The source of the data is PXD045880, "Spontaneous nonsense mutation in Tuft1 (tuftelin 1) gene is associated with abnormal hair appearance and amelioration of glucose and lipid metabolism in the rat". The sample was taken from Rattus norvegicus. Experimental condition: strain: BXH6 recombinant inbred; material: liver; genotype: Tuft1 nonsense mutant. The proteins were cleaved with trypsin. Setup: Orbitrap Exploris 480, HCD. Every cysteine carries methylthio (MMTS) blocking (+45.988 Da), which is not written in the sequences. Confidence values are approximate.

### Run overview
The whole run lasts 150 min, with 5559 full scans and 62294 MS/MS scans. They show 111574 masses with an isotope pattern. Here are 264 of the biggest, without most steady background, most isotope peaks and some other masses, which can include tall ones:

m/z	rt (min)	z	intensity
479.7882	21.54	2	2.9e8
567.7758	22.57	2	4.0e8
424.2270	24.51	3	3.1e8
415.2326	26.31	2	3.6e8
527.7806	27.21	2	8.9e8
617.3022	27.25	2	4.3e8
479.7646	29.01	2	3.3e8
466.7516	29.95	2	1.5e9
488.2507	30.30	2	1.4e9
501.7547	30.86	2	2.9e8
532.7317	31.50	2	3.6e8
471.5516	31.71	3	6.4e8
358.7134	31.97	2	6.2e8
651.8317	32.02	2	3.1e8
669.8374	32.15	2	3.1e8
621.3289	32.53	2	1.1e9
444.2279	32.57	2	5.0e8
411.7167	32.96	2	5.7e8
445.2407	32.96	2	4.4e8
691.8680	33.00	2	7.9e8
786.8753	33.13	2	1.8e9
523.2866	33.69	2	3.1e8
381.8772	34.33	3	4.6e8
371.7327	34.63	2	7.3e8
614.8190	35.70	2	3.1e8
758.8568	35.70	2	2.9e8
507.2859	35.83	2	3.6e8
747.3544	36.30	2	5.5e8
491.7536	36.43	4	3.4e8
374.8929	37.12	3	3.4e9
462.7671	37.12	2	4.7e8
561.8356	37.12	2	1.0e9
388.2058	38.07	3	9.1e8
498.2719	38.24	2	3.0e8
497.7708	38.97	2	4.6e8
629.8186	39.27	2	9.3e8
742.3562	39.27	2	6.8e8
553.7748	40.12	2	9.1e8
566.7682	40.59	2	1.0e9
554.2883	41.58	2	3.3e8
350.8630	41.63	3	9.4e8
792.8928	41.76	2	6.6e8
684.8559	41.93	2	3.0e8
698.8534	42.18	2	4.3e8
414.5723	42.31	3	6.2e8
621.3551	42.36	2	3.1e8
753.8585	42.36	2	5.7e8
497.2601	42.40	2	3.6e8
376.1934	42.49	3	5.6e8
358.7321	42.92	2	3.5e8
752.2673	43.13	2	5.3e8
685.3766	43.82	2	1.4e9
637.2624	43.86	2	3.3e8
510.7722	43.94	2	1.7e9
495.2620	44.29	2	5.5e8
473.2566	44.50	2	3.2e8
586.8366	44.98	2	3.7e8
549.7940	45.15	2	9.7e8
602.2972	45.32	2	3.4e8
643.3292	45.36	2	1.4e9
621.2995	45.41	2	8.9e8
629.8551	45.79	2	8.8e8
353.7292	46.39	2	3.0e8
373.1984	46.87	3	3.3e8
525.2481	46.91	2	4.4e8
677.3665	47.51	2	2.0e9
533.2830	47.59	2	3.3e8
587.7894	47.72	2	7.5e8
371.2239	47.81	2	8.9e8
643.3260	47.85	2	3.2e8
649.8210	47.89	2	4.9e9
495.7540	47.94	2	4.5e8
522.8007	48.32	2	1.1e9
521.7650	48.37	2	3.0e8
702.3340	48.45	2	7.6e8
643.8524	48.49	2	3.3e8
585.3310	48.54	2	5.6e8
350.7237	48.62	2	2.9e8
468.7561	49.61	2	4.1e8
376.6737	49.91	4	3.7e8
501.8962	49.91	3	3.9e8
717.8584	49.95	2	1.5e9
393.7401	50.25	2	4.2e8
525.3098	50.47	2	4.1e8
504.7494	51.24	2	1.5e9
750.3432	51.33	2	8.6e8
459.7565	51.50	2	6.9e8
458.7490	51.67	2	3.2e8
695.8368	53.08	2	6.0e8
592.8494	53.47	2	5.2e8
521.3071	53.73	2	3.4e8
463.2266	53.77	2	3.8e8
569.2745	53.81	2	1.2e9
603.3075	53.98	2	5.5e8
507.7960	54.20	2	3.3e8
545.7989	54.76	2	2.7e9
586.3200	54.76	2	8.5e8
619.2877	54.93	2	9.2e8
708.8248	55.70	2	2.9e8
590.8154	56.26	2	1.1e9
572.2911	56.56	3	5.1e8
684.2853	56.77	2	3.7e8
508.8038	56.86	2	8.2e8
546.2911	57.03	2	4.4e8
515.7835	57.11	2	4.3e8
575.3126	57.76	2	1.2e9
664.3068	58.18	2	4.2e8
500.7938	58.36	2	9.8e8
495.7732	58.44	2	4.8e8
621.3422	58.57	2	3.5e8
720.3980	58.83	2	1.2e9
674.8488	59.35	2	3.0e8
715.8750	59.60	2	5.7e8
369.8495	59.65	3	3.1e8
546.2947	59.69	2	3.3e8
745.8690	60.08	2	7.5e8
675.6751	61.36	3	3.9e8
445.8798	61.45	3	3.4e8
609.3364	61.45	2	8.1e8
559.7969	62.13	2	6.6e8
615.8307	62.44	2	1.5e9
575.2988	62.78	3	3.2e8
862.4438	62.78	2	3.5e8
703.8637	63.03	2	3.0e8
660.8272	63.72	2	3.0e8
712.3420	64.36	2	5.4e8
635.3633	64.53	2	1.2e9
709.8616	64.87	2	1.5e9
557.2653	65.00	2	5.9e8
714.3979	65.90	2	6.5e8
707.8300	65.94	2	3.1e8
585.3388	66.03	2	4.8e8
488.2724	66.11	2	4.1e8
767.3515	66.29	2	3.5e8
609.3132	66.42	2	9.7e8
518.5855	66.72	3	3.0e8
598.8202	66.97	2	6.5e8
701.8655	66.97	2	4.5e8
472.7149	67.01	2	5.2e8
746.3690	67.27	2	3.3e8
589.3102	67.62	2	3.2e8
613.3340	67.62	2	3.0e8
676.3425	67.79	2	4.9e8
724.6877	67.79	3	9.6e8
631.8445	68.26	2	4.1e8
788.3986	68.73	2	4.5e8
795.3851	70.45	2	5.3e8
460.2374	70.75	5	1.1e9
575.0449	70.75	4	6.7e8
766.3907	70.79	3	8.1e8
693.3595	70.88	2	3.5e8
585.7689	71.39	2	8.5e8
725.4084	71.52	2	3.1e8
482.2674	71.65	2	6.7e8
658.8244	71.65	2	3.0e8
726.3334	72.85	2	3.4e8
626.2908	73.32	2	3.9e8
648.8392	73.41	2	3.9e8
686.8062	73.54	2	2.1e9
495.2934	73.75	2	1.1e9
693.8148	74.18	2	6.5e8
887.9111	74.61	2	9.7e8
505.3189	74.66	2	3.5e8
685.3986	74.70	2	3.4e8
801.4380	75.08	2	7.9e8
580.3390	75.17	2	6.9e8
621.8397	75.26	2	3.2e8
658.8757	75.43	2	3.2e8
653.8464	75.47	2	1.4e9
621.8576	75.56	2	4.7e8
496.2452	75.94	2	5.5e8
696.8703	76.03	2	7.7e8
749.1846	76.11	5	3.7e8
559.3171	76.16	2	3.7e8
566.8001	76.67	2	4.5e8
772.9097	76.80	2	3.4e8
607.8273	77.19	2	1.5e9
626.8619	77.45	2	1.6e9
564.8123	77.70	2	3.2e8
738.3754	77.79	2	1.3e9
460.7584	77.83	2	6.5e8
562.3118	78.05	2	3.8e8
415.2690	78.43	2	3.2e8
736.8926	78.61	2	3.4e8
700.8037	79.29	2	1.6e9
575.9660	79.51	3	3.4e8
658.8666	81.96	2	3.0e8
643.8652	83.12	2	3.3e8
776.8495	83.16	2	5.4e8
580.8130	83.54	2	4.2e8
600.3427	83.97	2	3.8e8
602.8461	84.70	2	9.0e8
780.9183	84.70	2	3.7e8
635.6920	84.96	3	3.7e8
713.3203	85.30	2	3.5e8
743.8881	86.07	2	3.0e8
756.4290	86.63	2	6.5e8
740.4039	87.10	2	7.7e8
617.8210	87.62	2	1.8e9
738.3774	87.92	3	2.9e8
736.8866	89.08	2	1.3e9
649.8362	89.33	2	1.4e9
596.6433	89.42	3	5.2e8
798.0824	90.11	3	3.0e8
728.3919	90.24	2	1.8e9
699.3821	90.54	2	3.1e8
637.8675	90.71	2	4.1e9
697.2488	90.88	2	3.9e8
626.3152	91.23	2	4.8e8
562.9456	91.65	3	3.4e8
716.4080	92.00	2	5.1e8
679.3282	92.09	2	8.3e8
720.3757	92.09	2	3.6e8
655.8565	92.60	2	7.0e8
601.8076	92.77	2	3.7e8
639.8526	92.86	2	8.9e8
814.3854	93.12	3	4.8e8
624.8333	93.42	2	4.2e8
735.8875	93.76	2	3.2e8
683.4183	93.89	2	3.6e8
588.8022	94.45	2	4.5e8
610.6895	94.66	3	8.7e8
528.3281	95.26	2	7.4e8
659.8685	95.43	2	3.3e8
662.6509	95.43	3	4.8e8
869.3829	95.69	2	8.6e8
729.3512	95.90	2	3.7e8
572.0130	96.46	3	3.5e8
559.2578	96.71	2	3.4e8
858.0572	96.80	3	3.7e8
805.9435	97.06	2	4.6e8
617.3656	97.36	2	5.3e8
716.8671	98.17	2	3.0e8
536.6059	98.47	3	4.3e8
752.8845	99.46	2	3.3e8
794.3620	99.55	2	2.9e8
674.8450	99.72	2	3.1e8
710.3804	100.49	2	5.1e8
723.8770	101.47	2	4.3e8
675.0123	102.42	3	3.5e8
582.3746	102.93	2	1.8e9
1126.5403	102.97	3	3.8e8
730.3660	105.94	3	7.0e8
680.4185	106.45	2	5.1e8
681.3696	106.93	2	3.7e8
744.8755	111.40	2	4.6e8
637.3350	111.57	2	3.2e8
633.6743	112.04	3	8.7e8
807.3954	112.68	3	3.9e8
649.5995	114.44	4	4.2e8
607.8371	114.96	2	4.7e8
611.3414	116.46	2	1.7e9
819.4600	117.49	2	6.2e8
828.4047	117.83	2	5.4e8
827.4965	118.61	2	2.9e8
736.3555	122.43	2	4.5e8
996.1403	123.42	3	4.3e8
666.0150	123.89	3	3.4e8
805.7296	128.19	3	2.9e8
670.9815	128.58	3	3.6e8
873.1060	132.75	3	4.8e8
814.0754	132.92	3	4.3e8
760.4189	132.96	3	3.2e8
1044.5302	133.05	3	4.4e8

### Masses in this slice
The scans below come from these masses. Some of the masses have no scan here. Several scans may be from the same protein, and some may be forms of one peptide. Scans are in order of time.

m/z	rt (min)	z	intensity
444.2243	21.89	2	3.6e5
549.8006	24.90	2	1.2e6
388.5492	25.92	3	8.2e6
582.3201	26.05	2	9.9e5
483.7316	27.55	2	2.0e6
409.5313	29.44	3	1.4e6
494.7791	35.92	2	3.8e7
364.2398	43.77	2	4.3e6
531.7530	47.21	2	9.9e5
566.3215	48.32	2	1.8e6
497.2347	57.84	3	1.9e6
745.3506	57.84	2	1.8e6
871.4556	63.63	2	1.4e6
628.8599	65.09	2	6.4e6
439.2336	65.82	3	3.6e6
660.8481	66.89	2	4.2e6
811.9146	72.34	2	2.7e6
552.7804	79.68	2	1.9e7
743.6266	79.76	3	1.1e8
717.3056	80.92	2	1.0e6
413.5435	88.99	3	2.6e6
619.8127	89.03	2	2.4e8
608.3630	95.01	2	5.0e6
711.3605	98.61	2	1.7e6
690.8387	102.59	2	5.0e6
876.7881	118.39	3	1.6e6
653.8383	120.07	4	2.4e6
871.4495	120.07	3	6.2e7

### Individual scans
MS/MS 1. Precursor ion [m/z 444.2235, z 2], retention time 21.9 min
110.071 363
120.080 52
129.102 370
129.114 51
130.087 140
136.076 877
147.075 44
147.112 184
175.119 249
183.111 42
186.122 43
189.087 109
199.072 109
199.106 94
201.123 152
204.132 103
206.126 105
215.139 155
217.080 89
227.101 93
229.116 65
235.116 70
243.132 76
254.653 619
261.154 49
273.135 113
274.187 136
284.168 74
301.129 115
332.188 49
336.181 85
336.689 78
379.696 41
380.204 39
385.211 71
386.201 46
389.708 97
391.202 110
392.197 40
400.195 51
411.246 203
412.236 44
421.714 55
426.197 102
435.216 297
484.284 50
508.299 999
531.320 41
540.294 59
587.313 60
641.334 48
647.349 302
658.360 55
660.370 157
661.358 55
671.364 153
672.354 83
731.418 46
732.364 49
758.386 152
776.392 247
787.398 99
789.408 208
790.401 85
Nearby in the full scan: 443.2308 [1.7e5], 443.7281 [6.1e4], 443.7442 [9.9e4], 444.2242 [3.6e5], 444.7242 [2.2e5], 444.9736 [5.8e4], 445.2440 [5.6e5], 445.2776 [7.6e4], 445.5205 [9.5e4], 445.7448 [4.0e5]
Likeliest peptide: ESYPHVR, probability 99%
Source protein: Perilipin (Plin3, A0A8I6A147)
Ion assignments: 175.119 [y1]; 274.187 [y2]; 411.246 [y3]; 508.299 [y4]; 254.653 [y4²⁺]; 671.364 [y5]; 336.181 [y5²⁺]; 758.386 [y6]; 379.696 [y6²⁺]; 217.080 [b2]; 199.072 [b2-H2O]; 189.087 [a2]; 435.216 [precursor-H2O²⁺]; 110.071 [imm. H]; 129.114 [imm. R]; 136.076 [imm. Y]

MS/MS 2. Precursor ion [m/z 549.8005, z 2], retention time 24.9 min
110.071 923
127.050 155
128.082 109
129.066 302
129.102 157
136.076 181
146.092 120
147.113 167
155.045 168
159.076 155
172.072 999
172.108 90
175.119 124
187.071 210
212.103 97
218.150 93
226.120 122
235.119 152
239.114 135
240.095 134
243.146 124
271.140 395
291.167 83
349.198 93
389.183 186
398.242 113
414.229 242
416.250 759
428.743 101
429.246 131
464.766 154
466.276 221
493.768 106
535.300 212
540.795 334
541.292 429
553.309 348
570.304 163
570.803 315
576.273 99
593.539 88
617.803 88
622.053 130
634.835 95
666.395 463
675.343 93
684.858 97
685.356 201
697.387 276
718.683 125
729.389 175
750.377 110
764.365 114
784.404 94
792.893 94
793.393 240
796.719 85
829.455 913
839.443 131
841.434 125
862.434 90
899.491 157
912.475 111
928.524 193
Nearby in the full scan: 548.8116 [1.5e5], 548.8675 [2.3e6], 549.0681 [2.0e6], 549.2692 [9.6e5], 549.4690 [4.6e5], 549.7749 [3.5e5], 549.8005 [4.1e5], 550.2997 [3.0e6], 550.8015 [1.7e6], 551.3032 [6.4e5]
Likeliest peptide: QAGLSTHLSGK, probability 90%
Source protein: Transforming growth factor-beta-induced protein ig-h3 (Tgfbi, D4A8G5)
Ion assignments: 147.113 [y1]; 291.167 [y3]; 729.389 [y7]; 899.491 [y9]; 129.102 [y1-H2O]; 239.114 [b3-H2O]; 240.095 [b3-NH3]; 172.108 [a2]; 540.795 [precursor-H2O²⁺]; 541.292 [precursor-NH3²⁺]; 110.071 [imm. H]

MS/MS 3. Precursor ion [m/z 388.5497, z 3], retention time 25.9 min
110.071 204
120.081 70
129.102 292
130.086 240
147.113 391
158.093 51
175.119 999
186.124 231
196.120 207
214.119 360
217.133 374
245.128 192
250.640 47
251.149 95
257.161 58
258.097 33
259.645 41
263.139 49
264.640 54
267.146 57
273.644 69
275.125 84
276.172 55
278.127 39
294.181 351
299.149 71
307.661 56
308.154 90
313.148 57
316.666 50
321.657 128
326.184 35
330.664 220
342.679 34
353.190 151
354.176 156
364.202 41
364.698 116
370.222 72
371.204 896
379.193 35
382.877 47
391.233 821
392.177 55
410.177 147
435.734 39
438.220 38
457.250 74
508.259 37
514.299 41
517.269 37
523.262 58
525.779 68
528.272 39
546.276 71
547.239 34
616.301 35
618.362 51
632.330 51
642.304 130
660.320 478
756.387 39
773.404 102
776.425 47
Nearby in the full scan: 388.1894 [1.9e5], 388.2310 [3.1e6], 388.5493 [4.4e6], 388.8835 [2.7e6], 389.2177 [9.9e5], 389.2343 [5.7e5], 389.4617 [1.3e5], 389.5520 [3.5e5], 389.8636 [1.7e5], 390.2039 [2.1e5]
Likeliest peptide: LHHGTNIPFK, probability 99%
Source protein: Ragulator complex protein LAMTOR4 (Lamtor4, D4AD29)
Ion assignments: 147.113 [y1]; 294.181 [y2]; 391.233 [y3]; 196.120 [y3²⁺]; 618.362 [y5]; 776.425 [y7]; 457.250 [y8²⁺]; 525.779 [y9²⁺]; 251.149 [b2]; 546.276 [b5]; 273.644 [b5²⁺]; 660.320 [b6]; 330.664 [b6²⁺]; 773.404 [b7]; 435.734 [b8²⁺]; 129.102 [y1-H2O]; 130.086 [y1-NH3]; 276.172 [y2-H2O]; 517.269 [y9-NH3²⁺]; 528.272 [b5-H2O]; 264.640 [b5-H2O²⁺]; 642.304 [b6-H2O]; 321.657 [b6-H2O²⁺]; 756.387 [b7-NH3]; 632.330 [a6]; 382.877 [precursor-NH3³⁺]; 217.133 [int(PF-CO)]; 245.128 [int(PF)]; 275.125 [int(HH)]; 410.177 [int(HGTN)]; 110.071 [imm. H]; 120.081 [imm. F]

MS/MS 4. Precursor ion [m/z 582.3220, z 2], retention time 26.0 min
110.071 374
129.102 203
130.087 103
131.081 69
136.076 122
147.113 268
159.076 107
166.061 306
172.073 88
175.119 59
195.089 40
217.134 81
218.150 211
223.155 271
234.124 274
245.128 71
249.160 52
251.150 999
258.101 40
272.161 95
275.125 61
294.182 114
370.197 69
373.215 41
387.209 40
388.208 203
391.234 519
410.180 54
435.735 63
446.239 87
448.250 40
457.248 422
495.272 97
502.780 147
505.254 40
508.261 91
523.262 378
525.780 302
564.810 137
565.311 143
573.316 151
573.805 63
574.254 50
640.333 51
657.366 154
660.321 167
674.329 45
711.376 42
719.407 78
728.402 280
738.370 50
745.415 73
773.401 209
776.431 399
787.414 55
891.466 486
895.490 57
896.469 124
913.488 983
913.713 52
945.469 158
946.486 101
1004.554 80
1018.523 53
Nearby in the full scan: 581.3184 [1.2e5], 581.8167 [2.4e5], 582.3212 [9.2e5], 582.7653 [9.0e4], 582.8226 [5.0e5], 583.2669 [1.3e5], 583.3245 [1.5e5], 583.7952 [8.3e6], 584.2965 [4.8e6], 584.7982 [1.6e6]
Same neutral mass as scan 3, in a different charge state and at about the same time. Shared peaks include scan 3's b7, b8²⁺, y1, y2, y3, y7, y8²⁺ and y9²⁺.
Likeliest peptide: LHHGTNIPFK, probability 99%
Source protein: Ragulator complex protein LAMTOR4 (Lamtor4, D4AD29)
Ion assignments: 147.113 [y1]; 294.182 [y2]; 391.234 [y3]; 719.407 [y6]; 776.431 [y7]; 913.488 [y8]; 457.248 [y8²⁺]; 525.780 [y9²⁺]; 251.150 [b2]; 388.208 [b3]; 660.321 [b6]; 773.401 [b7]; 387.209 [b7²⁺]; 435.735 [b8²⁺]; 129.102 [y1-H2O]; 130.087 [y1-NH3]; 896.469 [y8-NH3]; 370.197 [b3-H2O]; 223.155 [a2]; 745.415 [a7]; 573.316 [precursor-H2O²⁺]; 573.805 [precursor-NH3²⁺]; 131.081 [int(GT-CO)]; 159.076 [int(GT)]; 195.089 [int(HG)]; 217.134 [int(PF-CO)]; 245.128 [int(PF)]; 275.125 [int(HH)]; 410.180 [int(HGTN)]; 110.071 [imm. H]

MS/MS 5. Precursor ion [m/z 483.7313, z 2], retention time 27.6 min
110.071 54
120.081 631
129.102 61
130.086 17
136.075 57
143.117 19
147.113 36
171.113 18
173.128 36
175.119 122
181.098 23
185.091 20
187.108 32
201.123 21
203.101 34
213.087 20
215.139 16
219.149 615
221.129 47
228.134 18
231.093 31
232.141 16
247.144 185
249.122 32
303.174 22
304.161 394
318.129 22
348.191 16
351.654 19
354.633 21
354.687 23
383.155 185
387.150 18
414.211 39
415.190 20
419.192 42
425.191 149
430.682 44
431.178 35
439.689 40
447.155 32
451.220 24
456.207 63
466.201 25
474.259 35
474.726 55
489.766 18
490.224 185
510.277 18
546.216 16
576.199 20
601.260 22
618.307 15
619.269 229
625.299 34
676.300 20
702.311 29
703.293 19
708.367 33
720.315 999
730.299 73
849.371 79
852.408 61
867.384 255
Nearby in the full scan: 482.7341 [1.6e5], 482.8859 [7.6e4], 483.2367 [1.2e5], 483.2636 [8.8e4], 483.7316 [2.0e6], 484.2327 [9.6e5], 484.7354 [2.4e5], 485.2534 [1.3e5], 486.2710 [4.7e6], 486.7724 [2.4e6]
Likeliest peptide: VFTEADER, probability 99%
Source protein: Phospholipase A-2-activating protein (Plaa, P54319)
Ion assignments: 175.119 [y1]; 304.161 [y2]; 419.192 [y3]; 490.224 [y4]; 619.269 [y5]; 720.315 [y6]; 867.384 [y7]; 247.144 [b2]; 348.191 [b3]; 601.260 [y5-H2O]; 702.311 [y6-H2O]; 703.293 [y6-NH3]; 351.654 [y6-H2O²⁺]; 849.371 [y7-H2O]; 425.191 [y7-H2O²⁺]; 219.149 [a2]; 474.726 [precursor-H2O²⁺]; 221.129 [int(FT-CO)]; 249.122 [int(FT)]; 120.081 [imm. F]

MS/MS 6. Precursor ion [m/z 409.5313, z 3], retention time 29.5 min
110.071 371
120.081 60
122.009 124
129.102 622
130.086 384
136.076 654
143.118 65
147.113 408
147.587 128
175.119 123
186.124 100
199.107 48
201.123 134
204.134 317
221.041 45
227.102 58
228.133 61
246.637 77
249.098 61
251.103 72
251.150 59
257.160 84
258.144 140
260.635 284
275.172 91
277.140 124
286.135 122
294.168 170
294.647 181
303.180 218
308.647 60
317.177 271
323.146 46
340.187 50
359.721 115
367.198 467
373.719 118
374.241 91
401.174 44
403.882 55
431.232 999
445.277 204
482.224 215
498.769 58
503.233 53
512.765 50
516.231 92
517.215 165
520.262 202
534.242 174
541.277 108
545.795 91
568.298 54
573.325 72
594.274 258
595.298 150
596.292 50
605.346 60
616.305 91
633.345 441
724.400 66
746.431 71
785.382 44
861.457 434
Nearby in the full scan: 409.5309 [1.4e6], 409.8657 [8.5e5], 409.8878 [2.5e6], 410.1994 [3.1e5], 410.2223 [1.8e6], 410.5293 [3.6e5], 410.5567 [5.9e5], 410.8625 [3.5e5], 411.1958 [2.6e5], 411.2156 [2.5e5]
Likeliest peptide: QHGPNVCAVQK, probability 99%
Source protein: Transforming growth factor-beta-induced protein ig-h3 (Tgfbi, D4A8G5)
Ion assignments: 147.113 [y1]; 275.172 [y2]; 374.241 [y3]; 445.277 [y4]; 594.274 [y5]; 323.146 [b3]; 534.242 [b5]; 129.102 [y1-H2O]; 130.086 [y1-NH3]; 257.160 [y2-H2O]; 258.144 [y2-NH3]; 249.098 [b2-NH3]; 516.231 [b5-H2O]; 517.215 [b5-NH3]; 308.647 [b6-NH3²⁺]; 110.071 [imm. H]
Likely co-fragmented peptide: HRPELIDYGK, charge 3, m/z 409.89; its peaks: 204.134 [y2]; 294.168 [b2]; 367.198 [y3]; 482.224 [y4]; 520.262 [b4]; 633.345 [b5]; 746.431 [b6]; 861.457 [b7]

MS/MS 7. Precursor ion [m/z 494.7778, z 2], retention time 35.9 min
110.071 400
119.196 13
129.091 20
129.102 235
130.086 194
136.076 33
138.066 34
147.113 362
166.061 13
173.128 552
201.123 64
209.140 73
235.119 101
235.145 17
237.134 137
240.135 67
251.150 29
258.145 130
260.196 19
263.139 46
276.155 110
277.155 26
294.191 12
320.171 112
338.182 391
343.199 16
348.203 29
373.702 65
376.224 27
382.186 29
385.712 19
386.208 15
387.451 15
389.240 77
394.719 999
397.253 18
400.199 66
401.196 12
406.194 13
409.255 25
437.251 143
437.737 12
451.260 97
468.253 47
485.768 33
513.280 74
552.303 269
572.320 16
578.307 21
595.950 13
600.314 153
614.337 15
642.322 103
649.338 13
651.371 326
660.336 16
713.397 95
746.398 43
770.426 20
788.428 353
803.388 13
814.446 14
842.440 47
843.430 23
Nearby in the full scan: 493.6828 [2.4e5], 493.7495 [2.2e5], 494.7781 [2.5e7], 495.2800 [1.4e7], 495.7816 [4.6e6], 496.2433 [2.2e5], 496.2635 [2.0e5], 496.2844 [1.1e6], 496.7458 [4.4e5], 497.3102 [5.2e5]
Likeliest peptide: SLHVYLEK, probability 99%
Source protein: Enoyl-CoA delta isomerase 1, mitochondrial (Eci1, P23965)
Ion assignments: 147.113 [y1]; 276.155 [y2]; 389.240 [y3]; 552.303 [y4]; 651.371 [y5]; 788.428 [y6]; 394.719 [y6²⁺]; 451.260 [y7²⁺]; 201.123 [b2]; 338.182 [b3]; 437.251 [b4]; 600.314 [b5]; 713.397 [b6]; 842.440 [b7]; 129.102 [y1-H2O]; 130.086 [y1-NH3]; 258.145 [y2-H2O]; 770.426 [y6-H2O]; 385.712 [y6-H2O²⁺]; 386.208 [y6-NH3²⁺]; 320.171 [b3-H2O]; 173.128 [a2]; 409.255 [a4]; 572.320 [a5]; 814.446 [a7]; 485.768 [precursor-H2O²⁺]; 209.140 [int(HV-CO)]; 235.145 [int(VY-CO)]; 237.134 [int(HV)]; 251.150 [int(LH)]; 263.139 [int(VY)]; 277.155 [int(YL)]; 376.224 [int(VYL)]; 400.199 [int(HVY)]; 406.194 [int(YLE)]; 513.280 [int(LHVY)]; 110.071 [imm. H]; 136.076 [imm. Y]

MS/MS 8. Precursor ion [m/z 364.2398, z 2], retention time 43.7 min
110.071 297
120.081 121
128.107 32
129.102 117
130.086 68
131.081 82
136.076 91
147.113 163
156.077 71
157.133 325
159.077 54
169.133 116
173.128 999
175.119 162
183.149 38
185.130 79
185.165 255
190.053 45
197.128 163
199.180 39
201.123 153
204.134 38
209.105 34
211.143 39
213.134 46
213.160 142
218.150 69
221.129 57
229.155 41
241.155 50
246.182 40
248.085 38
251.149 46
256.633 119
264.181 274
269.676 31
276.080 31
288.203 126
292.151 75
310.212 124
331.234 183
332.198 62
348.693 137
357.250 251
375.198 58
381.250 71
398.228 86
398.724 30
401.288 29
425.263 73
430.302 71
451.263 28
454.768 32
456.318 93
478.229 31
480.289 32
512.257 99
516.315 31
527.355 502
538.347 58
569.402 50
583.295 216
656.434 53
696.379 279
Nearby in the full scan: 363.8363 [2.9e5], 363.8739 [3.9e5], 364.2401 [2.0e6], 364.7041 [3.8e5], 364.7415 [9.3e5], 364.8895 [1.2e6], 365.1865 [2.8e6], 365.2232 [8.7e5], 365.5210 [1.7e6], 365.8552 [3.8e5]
Likeliest peptide: ASIVPLK, probability 90%
Source protein: ATP synthase F(0) complex subunit f, mitochondrial (Atp5mf, D3ZAF6)
Ion assignments: 147.113 [y1]; 357.250 [y3]; 456.318 [y4]; 569.402 [y5]; 656.434 [y6]; 159.077 [b2]; 129.102 [y1-H2O]; 130.086 [y1-NH3]; 131.081 [a2]
Likely co-fragmented peptide: ALIVLAHAER, charge 3, m/z 364.89; its peaks: 175.119 [y1]; 185.130 [b2]; 375.198 [y3]; 512.257 [y4]; 583.295 [y5]; 696.379 [y6]

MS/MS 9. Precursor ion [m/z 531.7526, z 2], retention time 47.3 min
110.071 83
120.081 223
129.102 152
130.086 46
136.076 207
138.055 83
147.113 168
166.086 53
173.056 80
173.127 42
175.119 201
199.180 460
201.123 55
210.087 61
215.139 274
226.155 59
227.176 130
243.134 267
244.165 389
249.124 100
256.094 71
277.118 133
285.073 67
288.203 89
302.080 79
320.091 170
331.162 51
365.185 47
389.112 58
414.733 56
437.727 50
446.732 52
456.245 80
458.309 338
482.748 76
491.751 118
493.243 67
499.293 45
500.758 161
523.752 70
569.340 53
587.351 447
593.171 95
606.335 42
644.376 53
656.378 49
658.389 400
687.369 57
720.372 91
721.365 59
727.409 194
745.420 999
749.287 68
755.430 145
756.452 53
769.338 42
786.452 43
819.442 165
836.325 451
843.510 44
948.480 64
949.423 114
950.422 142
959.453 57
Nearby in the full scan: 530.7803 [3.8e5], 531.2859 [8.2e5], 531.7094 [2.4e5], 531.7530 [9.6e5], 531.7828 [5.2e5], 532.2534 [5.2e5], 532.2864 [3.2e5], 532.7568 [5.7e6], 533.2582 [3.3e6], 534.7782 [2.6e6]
Likeliest peptide: ILSGSCPDPK, probability 99%
Source protein: Deubiquitinating protein VCPIP1 (Vcpip1, Q8CF97)
Ion assignments: 147.113 [y1]; 244.165 [y2]; 456.245 [y4]; 749.287 [y7]; 836.325 [y8]; 227.176 [b2]; 129.102 [y1-H2O]; 130.086 [y1-NH3]; 226.155 [y2-H2O]; 199.180 [a2]

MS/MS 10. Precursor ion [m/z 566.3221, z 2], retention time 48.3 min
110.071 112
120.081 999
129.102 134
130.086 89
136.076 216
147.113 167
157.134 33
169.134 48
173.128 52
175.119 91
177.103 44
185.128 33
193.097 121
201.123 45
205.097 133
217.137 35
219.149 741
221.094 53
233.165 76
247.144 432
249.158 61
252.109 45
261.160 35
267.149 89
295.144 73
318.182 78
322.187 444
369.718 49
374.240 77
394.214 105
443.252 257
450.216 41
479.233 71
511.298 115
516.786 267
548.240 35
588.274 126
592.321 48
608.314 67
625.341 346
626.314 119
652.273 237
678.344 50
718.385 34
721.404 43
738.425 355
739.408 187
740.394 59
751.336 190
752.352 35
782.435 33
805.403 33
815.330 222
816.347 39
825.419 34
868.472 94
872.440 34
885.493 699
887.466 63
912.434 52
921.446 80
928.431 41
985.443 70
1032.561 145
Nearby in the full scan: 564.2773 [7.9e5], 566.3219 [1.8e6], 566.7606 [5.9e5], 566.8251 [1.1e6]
Likeliest peptide: VFFINHNIK, probability 99%
Source protein: E3 ubiquitin-protein ligase NEDD4 (Nedd4, Q62940)
Ion assignments: 147.113 [y1]; 374.240 [y3]; 511.298 [y4]; 625.341 [y5]; 738.425 [y6]; 369.718 [y6²⁺]; 885.493 [y7]; 443.252 [y7²⁺]; 1032.561 [y8]; 516.786 [y8²⁺]; 247.144 [b2]; 394.214 [b3]; 872.440 [b7]; 129.102 [y1-H2O]; 130.086 [y1-NH3]; 608.314 [y5-NH3]; 721.404 [y6-NH3]; 868.472 [y7-NH3]; 740.394 [b6-H2O]; 219.149 [a2]; 233.165 [int(FI-CO)]; 252.109 [int(NH)]; 261.160 [int(FI)]; 267.149 [int(FF-CO)]; 295.144 [int(FF)]; 479.233 [int(INHN)]; 110.071 [imm. H]; 120.081 [imm. F]

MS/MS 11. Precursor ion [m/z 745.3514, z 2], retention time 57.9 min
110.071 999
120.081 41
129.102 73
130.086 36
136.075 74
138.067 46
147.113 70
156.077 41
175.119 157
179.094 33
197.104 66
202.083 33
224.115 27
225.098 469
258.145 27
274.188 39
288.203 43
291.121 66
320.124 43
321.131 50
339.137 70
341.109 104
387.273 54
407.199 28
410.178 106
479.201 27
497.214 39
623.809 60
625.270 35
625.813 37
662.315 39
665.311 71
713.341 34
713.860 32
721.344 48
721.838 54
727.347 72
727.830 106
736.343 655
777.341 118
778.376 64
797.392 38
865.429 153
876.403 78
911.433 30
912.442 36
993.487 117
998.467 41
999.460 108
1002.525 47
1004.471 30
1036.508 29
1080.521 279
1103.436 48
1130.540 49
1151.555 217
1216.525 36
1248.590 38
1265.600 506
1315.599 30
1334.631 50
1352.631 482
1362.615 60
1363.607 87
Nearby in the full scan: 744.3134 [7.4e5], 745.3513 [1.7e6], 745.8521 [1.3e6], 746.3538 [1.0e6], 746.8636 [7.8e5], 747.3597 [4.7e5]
Likeliest peptide: HSNASQSLCEIVR, probability 99%
Source protein: Protein phosphatase 6, regulatory subunit 3 (Ppp6r3, A0ABK0LZ23)
Ion assignments: 175.119 [y1]; 274.188 [y2]; 387.273 [y3]; 665.311 [y5]; 865.429 [y7]; 993.487 [y8]; 1080.521 [y9]; 1151.555 [y10]; 1265.600 [y11]; 1352.631 [y12]; 225.098 [b2]; 339.137 [b3]; 410.178 [b4]; 497.214 [b5]; 625.270 [b6]; 1103.436 [b10]; 1334.631 [y12-H2O]; 321.131 [b3-H2O]; 479.201 [b5-H2O]; 197.104 [a2]; 736.343 [precursor-H2O²⁺]; 202.083 [int(SN)]; 110.071 [imm. H]

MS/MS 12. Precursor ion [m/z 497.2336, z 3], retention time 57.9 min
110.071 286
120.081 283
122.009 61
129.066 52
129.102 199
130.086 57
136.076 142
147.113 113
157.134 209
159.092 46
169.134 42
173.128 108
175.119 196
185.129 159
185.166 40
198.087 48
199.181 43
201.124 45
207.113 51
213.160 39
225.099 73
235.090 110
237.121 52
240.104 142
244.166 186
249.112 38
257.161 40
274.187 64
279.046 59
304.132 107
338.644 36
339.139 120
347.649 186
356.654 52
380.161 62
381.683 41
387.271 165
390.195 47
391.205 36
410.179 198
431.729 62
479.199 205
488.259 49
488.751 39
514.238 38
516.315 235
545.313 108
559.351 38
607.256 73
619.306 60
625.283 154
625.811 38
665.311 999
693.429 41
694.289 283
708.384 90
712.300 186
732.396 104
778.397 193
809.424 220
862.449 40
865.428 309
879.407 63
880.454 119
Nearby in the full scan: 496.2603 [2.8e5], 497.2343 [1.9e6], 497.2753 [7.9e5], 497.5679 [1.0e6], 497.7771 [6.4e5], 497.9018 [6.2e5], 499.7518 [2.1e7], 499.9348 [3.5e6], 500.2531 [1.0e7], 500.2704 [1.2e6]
Same neutral mass as scan 11, in a different charge state and at about the same time. Shared peaks include scan 11's b2, b3, b4, y1, y2, y3, y5 and y7.
Likeliest peptide: HSNASQSLCEIVR, probability 99%
Source protein: Protein phosphatase 6, regulatory subunit 3 (Ppp6r3, A0ABK0LZ23)
Ion assignments: 175.119 [y1]; 274.187 [y2]; 387.271 [y3]; 516.315 [y4]; 665.311 [y5]; 778.397 [y6]; 865.428 [y7]; 225.099 [b2]; 339.139 [b3]; 410.179 [b4]; 249.112 [b5²⁺]; 712.300 [b7]; 356.654 [b7²⁺]; 257.161 [y2-NH3]; 479.199 [b5-H2O]; 240.104 [b5-H2O²⁺]; 607.256 [b6-H2O]; 304.132 [b6-H2O²⁺]; 694.289 [b7-H2O]; 347.649 [b7-H2O²⁺]; 173.128 [int(SL-CO)]; 185.166 [int(IV-CO)]; 201.124 [int(SL)]; 213.160 [int(IV)]; 279.046 [int(CE)]; 110.071 [imm. H]

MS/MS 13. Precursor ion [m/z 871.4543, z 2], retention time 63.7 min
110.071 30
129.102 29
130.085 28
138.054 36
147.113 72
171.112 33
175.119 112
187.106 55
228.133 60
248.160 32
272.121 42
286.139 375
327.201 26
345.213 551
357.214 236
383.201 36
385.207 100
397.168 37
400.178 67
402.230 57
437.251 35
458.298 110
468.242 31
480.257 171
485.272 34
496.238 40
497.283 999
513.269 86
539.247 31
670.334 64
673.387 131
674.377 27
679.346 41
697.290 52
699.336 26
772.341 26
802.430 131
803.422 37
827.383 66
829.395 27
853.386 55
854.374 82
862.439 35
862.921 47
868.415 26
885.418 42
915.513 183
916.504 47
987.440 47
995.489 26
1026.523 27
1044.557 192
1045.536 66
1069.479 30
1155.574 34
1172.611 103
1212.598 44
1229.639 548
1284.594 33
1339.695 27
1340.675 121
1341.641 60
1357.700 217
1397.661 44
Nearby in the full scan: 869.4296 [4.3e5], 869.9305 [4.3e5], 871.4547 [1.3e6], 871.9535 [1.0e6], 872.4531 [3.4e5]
Likeliest peptide: IGDVQGQELESQLPTK, probability 99%
Source protein: Deubiquitinating protein VCPIP1 (Vcpip1, Q8CF97)
Ion assignments: 147.113 [y1]; 248.160 [y2]; 345.213 [y3]; 458.298 [y4]; 673.387 [y6]; 802.430 [y7]; 915.513 [y8]; 1044.557 [y9]; 1172.611 [y10]; 1229.639 [y11]; 1357.700 [y12]; 679.346 [y12²⁺]; 171.112 [b2]; 286.139 [b3]; 385.207 [b4]; 513.269 [b5]; 827.383 [b8]; 1284.594 [b12]; 129.102 [y1-H2O]; 130.085 [y1-NH3]; 327.201 [y3-H2O]; 1212.598 [y11-NH3]; 1339.695 [y12-H2O]; 1340.675 [y12-NH3]; 496.238 [b5-NH3]; 357.214 [a4]; 485.272 [a5]; 862.439 [precursor-H2O²⁺]; 228.133 [int(VQ)]

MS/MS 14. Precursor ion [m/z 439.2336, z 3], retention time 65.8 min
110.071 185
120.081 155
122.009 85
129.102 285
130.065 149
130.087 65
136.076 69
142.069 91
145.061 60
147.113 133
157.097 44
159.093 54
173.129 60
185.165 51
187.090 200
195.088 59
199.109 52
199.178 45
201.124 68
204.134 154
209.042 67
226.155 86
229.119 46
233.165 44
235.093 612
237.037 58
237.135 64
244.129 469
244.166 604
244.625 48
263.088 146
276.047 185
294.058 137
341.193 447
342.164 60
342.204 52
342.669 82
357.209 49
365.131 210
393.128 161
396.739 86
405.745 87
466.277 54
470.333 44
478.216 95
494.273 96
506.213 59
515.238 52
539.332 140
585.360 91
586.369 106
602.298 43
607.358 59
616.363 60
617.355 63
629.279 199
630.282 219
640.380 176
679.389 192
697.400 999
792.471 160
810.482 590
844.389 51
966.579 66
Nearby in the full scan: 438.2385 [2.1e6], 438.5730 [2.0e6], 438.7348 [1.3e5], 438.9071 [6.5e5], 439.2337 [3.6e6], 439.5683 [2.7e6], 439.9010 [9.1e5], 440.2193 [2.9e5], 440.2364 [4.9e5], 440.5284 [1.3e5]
Likeliest peptide: LCSGVLGTVVHGK, probability 99%
Source protein: Mitochondrial carrier 2 (Mtch2, A0A8I6AK45)
Ion assignments: 147.113 [y1]; 204.134 [y2]; 341.193 [y3]; 539.332 [y5]; 640.380 [y6]; 697.400 [y7]; 810.482 [y8]; 405.745 [y8²⁺]; 966.579 [y10]; 263.088 [b2]; 506.213 [b5]; 129.102 [y1-H2O]; 130.087 [y1-NH3]; 679.389 [y7-H2O]; 792.471 [y8-H2O]; 396.739 [y8-H2O²⁺]; 235.093 [a2]; 478.216 [a5]; 145.061 [int(SG)]; 157.097 [int(GV)]; 173.129 [int(TV-CO)]; 195.088 [int(HG)]; 201.124 [int(TV)]; 209.042 [int(CS-CO)]; 237.037 [int(CS)]; 237.135 [int(VH)]; 244.129 [int(SGV)]; 276.047 [int(CSG-H2O)]; 294.058 [int(CSG)]; 393.128 [int(CSGV)]; 110.071 [imm. H]

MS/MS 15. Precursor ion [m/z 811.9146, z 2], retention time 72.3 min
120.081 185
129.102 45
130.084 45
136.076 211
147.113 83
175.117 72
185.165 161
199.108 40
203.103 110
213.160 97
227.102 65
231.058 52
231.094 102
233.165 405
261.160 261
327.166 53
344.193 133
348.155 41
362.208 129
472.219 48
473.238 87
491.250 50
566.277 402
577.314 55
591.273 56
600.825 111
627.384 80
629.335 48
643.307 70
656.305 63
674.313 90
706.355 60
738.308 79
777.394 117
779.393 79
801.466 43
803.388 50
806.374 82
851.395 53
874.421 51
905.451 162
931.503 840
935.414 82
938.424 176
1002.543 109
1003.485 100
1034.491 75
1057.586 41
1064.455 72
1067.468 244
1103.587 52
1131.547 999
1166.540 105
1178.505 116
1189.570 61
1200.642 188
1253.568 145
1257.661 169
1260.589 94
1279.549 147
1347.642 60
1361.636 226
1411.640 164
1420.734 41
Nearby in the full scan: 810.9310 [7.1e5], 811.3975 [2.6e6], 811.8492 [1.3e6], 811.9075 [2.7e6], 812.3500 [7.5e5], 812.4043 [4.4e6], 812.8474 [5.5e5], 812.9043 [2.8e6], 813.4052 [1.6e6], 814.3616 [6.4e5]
Likeliest peptide: TTYGPTAPSMISAAVR, probability 90%
Source protein: Aldo-keto reductase family 7 member A3 (Akr7a3, P38918)
Ion assignments: 175.117 [y1]; 931.503 [y9]; 1002.543 [y10]; 1103.587 [y11]; 1200.642 [y12]; 600.825 [y12²⁺]; 1257.661 [y13]; 629.335 [y13²⁺]; 1420.734 [y14]; 203.103 [b2]; 348.155 [b3-H2O]; 674.313 [b7-H2O]; 1260.589 [b13-H2O]; 327.166 [int(GPTA)]; 136.076 [imm. Y]

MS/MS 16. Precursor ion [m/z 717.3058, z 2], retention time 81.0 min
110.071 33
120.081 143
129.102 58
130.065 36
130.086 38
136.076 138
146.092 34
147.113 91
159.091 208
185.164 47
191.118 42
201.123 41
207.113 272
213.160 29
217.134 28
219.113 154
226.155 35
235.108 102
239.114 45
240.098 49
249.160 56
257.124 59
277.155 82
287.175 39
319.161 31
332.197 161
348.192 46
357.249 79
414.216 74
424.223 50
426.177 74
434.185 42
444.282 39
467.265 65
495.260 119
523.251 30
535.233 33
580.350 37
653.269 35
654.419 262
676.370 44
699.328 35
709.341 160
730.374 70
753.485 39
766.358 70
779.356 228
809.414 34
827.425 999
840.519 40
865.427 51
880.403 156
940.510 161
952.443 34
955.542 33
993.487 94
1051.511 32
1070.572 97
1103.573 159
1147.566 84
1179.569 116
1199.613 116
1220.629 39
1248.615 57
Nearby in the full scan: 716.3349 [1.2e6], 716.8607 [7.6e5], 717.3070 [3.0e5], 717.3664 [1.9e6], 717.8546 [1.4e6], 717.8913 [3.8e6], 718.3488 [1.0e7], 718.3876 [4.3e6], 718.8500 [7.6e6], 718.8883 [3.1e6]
Likeliest peptide: YCQQVLCETVR, probability 90%
Source protein: Cytochrome P450 20A1 (Cyp20a1, Q6P7D4)
Ion assignments: 653.269 [y5]; 766.358 [y6]; 865.427 [y7]; 993.487 [y8]; 136.076 [imm. Y]
Likely co-fragmented peptide: FAIYLPPQAESAK, charge 2, m/z 717.89; its peaks: 147.113 [y1]; 219.113 [b2]; 332.197 [b3]; 495.260 [b4]; 730.374 [y7]; 827.425 [y8]; 940.510 [y9]; 1103.573 [y10]

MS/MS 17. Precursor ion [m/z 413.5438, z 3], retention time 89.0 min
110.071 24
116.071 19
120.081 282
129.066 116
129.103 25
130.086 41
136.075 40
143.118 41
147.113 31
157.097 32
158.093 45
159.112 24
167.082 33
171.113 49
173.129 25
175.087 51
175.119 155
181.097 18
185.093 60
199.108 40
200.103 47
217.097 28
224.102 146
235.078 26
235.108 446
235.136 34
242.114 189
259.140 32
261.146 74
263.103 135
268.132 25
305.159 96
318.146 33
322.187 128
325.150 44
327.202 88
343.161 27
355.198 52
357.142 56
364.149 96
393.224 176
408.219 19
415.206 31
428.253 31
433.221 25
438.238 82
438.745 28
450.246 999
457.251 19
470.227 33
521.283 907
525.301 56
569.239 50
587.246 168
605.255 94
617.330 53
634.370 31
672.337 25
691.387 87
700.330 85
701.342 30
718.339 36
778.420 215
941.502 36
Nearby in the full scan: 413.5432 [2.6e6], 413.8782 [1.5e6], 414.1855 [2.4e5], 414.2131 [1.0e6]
Likeliest peptide: DFTPSGIAGAFR, probability 99%
Source protein: ATP synthase F(0) complex subunit f, mitochondrial (Atp5mf, D3ZAF6)
Ion assignments: 175.119 [y1]; 322.187 [y2]; 393.224 [y3]; 450.246 [y4]; 521.283 [y5]; 261.146 [y5²⁺]; 634.370 [y6]; 691.387 [y7]; 778.420 [y8]; 438.238 [y9²⁺]; 263.103 [b2]; 364.149 [b3]; 605.255 [b6]; 718.339 [b7]; 158.093 [y1-NH3]; 305.159 [y2-NH3]; 433.221 [y4-NH3]; 587.246 [b6-H2O]; 700.330 [b7-H2O]; 235.108 [a2]; 129.066 [int(AG)]; 143.118 [int(GI-CO)]; 157.097 [int(PS-CO)]; 167.082 [int(PS-H2O)]; 171.113 [int(GI)]; 181.097 [int(TP-H2O)]; 185.093 [int(PS)]; 199.108 [int(TP)]; 200.103 [int(AGA)]; 224.102 [int(PSG-H2O)]; 242.114 [int(PSG)]; 343.161 [int(TPSG)]; 355.198 [int(PSGI)]; 120.081 [imm. F]

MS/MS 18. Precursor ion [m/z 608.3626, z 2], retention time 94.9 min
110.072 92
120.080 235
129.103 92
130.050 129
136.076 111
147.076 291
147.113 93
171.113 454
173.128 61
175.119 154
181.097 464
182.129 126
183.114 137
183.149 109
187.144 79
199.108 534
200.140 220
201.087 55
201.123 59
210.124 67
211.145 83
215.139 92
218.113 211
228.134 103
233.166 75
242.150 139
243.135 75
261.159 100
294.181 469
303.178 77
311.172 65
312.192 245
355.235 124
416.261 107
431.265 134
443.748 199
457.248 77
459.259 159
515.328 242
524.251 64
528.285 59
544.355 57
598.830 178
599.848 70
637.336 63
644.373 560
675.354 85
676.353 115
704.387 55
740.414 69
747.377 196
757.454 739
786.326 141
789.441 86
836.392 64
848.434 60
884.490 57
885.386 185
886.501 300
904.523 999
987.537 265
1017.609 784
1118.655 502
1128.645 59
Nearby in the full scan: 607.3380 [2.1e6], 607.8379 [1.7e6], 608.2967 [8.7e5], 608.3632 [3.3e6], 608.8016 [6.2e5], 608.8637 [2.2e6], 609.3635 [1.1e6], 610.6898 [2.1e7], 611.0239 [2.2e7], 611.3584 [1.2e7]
Likeliest peptide: PTLFLEVIQR, probability 90%
Ion assignments: 175.119 [y1]; 303.178 [y2]; 416.261 [y3]; 515.328 [y4]; 644.373 [y5]; 757.454 [y6]; 904.523 [y7]; 1017.609 [y8]; 1118.655 [y9]; 199.108 [b2]; 312.192 [b3]; 459.259 [b4]; 181.097 [b2-H2O]; 294.181 [b3-H2O]; 171.113 [a2]; 431.265 [a4]; 599.848 [precursor-NH3²⁺]; 187.144 [int(TL-CO)]; 215.139 [int(TL)]; 233.166 [int(LF-CO)]; 242.150 [int(IQ)]; 243.135 [int(LE)]; 261.159 [int(LF)]; 120.080 [imm. F]

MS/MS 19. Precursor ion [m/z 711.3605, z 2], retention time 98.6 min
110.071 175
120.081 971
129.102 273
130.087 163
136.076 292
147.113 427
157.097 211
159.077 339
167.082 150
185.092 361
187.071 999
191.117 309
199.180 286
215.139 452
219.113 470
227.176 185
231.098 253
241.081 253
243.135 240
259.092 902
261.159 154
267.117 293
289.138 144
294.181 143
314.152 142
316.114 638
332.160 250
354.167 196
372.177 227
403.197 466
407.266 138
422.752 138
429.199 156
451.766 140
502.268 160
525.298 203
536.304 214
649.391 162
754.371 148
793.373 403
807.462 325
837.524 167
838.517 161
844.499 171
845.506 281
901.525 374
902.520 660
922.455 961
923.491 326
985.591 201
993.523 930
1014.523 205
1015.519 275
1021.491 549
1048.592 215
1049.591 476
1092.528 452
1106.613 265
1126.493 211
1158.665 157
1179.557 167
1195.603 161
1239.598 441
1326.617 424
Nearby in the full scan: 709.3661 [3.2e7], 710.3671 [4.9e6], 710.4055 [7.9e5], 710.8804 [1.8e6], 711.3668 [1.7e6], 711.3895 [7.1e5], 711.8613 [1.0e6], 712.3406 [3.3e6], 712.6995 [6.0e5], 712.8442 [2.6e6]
Likeliest peptide: GEELADSALEIFK, probability 99%
Source protein: Transforming growth factor-beta-induced protein ig-h3 (Tgfbi, D4A8G5)
Ion assignments: 147.113 [y1]; 294.181 [y2]; 407.266 [y3]; 536.304 [y4]; 649.391 [y5]; 807.462 [y7]; 993.523 [y9]; 1106.613 [y10]; 187.071 [b2]; 316.114 [b3]; 429.199 [b4]; 129.102 [y1-H2O]; 130.087 [y1-NH3]; 159.077 [a2]; 354.167 [int(EEL-H2O)]; 372.177 [int(EEL)]; 120.081 [imm. F]

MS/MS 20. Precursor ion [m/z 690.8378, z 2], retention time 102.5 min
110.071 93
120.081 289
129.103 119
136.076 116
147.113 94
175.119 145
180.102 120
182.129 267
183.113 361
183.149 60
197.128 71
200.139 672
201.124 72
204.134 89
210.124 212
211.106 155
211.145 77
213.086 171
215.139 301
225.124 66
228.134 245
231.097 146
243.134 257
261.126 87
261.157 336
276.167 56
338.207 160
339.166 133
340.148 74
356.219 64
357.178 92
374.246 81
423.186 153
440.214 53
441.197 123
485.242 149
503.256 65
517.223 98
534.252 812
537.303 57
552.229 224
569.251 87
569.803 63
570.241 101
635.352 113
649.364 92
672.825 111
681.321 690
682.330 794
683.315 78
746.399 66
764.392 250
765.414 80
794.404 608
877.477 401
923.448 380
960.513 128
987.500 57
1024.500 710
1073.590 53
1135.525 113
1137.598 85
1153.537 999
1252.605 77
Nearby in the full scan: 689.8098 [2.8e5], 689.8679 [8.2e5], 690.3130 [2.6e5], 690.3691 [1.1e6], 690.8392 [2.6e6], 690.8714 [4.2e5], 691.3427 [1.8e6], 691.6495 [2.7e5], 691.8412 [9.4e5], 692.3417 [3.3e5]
Likeliest peptide: QVETELFPCLR, probability 99%
Source protein: Aldo-keto reductase family 7 member A3 (Akr7a3, P38918)
Ion assignments: 175.119 [y1]; 534.252 [y4]; 681.321 [y5]; 794.404 [y6]; 923.448 [y7]; 1024.500 [y8]; 1153.537 [y9]; 1252.605 [y10]; 228.134 [b2]; 357.178 [b3]; 517.223 [y4-NH3]; 1135.525 [y9-H2O]; 210.124 [b2-H2O]; 211.106 [b2-NH3]; 339.166 [b3-H2O]; 340.148 [b3-NH3]; 440.214 [b4-H2O]; 441.197 [b4-NH3]; 569.251 [b5-H2O]; 570.241 [b5-NH3]; 200.139 [a2]; 213.086 [int(ET-H2O)]; 231.097 [int(ET)]; 120.081 [imm. F]
Likely co-fragmented peptide: ELLM[Oxidation]LENFIGGK, charge 2, m/z 690.37; its peaks: 147.113 [y1]; 204.134 [y2]; 243.134 [b2]; 261.157 [y3]; 356.219 [b3]; 503.256 [b4]; 635.352 [y6]; 764.392 [y7]; 877.477 [y8]; 1137.598 [y10]

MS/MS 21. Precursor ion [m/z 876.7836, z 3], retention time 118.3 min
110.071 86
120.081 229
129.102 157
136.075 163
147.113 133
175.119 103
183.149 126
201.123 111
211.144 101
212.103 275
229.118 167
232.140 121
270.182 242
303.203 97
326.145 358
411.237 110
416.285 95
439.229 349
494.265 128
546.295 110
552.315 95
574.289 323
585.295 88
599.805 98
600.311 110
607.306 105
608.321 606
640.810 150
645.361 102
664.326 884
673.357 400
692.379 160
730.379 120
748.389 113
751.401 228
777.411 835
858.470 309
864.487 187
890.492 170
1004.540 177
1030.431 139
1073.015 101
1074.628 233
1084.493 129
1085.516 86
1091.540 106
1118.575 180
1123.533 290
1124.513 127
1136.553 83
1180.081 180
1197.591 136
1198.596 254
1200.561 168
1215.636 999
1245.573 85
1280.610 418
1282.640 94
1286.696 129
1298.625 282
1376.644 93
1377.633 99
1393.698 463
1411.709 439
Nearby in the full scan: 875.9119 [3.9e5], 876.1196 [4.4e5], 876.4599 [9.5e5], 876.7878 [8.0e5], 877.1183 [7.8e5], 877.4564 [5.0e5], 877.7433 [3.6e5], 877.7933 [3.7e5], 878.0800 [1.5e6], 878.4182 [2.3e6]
Likeliest peptide: GVILTSERPGIFSAGLDLM[Oxidation]EMYGR, probability 65% / GVILTSERPGIFSAGLDLMEM[Oxidation]YGR, probability 20%
Source protein: Enoyl-CoA delta isomerase 1, mitochondrial (Eci1, P23965)
Ion assignments for the first candidate: 175.119 [y1]; 232.140 [y2]; 1030.431 [y8]; 1200.561 [y10]; 1073.015 [y19²⁺]; 1123.533 [y20²⁺]; 1180.081 [y21²⁺]; 270.182 [b3]; 1091.540 [y20-CH4SO²⁺]; 129.102 [a2]; 120.081 [imm. F]; 136.075 [imm. Y]

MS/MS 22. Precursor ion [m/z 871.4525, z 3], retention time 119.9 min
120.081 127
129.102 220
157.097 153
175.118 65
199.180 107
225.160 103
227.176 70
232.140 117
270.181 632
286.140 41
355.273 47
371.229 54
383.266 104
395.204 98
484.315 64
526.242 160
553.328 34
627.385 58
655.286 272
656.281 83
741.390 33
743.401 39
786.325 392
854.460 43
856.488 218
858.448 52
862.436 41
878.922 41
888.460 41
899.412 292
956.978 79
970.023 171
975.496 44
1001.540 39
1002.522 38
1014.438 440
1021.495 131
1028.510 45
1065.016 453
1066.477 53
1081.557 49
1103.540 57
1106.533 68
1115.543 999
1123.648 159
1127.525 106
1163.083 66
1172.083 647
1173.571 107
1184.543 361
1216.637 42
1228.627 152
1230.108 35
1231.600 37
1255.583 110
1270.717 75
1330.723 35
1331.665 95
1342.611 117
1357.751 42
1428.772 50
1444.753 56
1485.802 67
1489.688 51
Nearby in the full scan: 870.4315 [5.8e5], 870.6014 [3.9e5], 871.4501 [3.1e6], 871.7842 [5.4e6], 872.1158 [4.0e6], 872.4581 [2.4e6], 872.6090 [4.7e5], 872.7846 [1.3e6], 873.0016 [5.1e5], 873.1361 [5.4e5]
Likeliest peptide: GVILTSERPGIFSAGLDLMEMYGR, probability 99%
Source protein: Enoyl-CoA delta isomerase 1, mitochondrial (Eci1, P23965)
Ion assignments: 175.118 [y1]; 232.140 [y2]; 395.204 [y3]; 526.242 [y4]; 655.286 [y5]; 786.325 [y6]; 899.412 [y7]; 1014.438 [y8]; 1127.525 [y9]; 1184.543 [y10]; 1255.583 [y11]; 1342.611 [y12]; 1489.688 [y13]; 878.922 [y16²⁺]; 956.978 [y17²⁺]; 1021.495 [y18²⁺]; 1065.016 [y19²⁺]; 1115.543 [y20²⁺]; 1172.083 [y21²⁺]; 1228.627 [y22²⁺]; 157.097 [b2]; 270.181 [b3]; 383.266 [b4]; 484.315 [b5]; 856.488 [b8]; 1123.648 [b11]; 1270.717 [b12]; 1357.751 [b13]; 1428.772 [b14]; 1485.802 [b15]; 743.401 [b15²⁺]; 1106.533 [y20-H2O²⁺]; 1163.083 [y21-H2O²⁺]; 553.328 [b6-H2O]; 129.102 [a2]; 355.273 [a4]; 199.180 [int(IL-CO)]; 227.176 [int(IL)]; 286.140 [int(GLD)]; 120.081 [imm. F]

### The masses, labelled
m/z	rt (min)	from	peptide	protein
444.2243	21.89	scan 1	ESYPHVR	Plin3
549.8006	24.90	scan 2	QAGLSTHLSGK	Tgfbi
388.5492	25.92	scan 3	LHHGTNIPFK	Lamtor4
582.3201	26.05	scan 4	LHHGTNIPFK	Lamtor4
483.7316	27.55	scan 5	VFTEADER	Plaa
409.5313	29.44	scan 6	QHGPNVCAVQK	Tgfbi
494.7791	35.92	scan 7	SLHVYLEK	Eci1
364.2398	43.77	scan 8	ASIVPLK	Atp5mf
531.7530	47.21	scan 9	ILSGSCPDPK	Vcpip1
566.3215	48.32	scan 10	VFFINHNIK	Nedd4
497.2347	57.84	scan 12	HSNASQSLCEIVR	Ppp6r3
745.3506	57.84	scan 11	HSNASQSLCEIVR	Ppp6r3
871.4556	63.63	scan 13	IGDVQGQELESQLPTK	Vcpip1
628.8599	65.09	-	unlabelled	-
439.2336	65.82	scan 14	LCSGVLGTVVHGK	Mtch2
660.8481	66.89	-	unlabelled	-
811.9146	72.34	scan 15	TTYGPTAPSMISAAVR	Akr7a3
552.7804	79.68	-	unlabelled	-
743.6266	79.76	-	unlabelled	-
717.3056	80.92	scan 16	YCQQVLCETVR	Cyp20a1
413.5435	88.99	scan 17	DFTPSGIAGAFR	Atp5mf
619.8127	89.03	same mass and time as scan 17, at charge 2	DFTPSGIAGAFR	Atp5mf
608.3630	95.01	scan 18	PTLFLEVIQR	-
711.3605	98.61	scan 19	GEELADSALEIFK	Tgfbi
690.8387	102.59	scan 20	QVETELFPCLR	Akr7a3
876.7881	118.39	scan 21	GVILTSERPGIFSAGLDLM[Oxidation]EMYGR (site uncertain)	Eci1
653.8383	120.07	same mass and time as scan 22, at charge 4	GVILTSERPGIFSAGLDLMEMYGR	Eci1
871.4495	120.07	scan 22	GVILTSERPGIFSAGLDLMEMYGR	Eci1

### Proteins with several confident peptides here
- Scans 2, 6 and 19: 3 peptides of Transforming growth factor-beta-induced protein ig-h3 (Tgfbi, D4A8G5). These scans cover residues 43-53, 397-407 and 643-655 of its 685 residues.
- Scans 7, 21 and 22: 2 peptides of Enoyl-CoA delta isomerase 1, mitochondrial (Eci1, P23965). These scans cover residues 80-103 and 276-283 of its 289 residues.
- Scans 8 and 17: 2 peptides of ATP synthase F(0) complex subunit f, mitochondrial (Atp5mf, D3ZAF6). These scans cover residues 2-8 and 28-39 of its 88 residues.
- Scans 9 and 13: 2 peptides of Deubiquitinating protein VCPIP1 (Vcpip1, Q8CF97). These scans cover residues 43-52 and 675-690 of its 1221 residues.
- Scans 15 and 20: 2 peptides of Aldo-keto reductase family 7 member A3 (Akr7a3, P38918). These scans cover residues 174-184 and 250-265 of its 327 residues.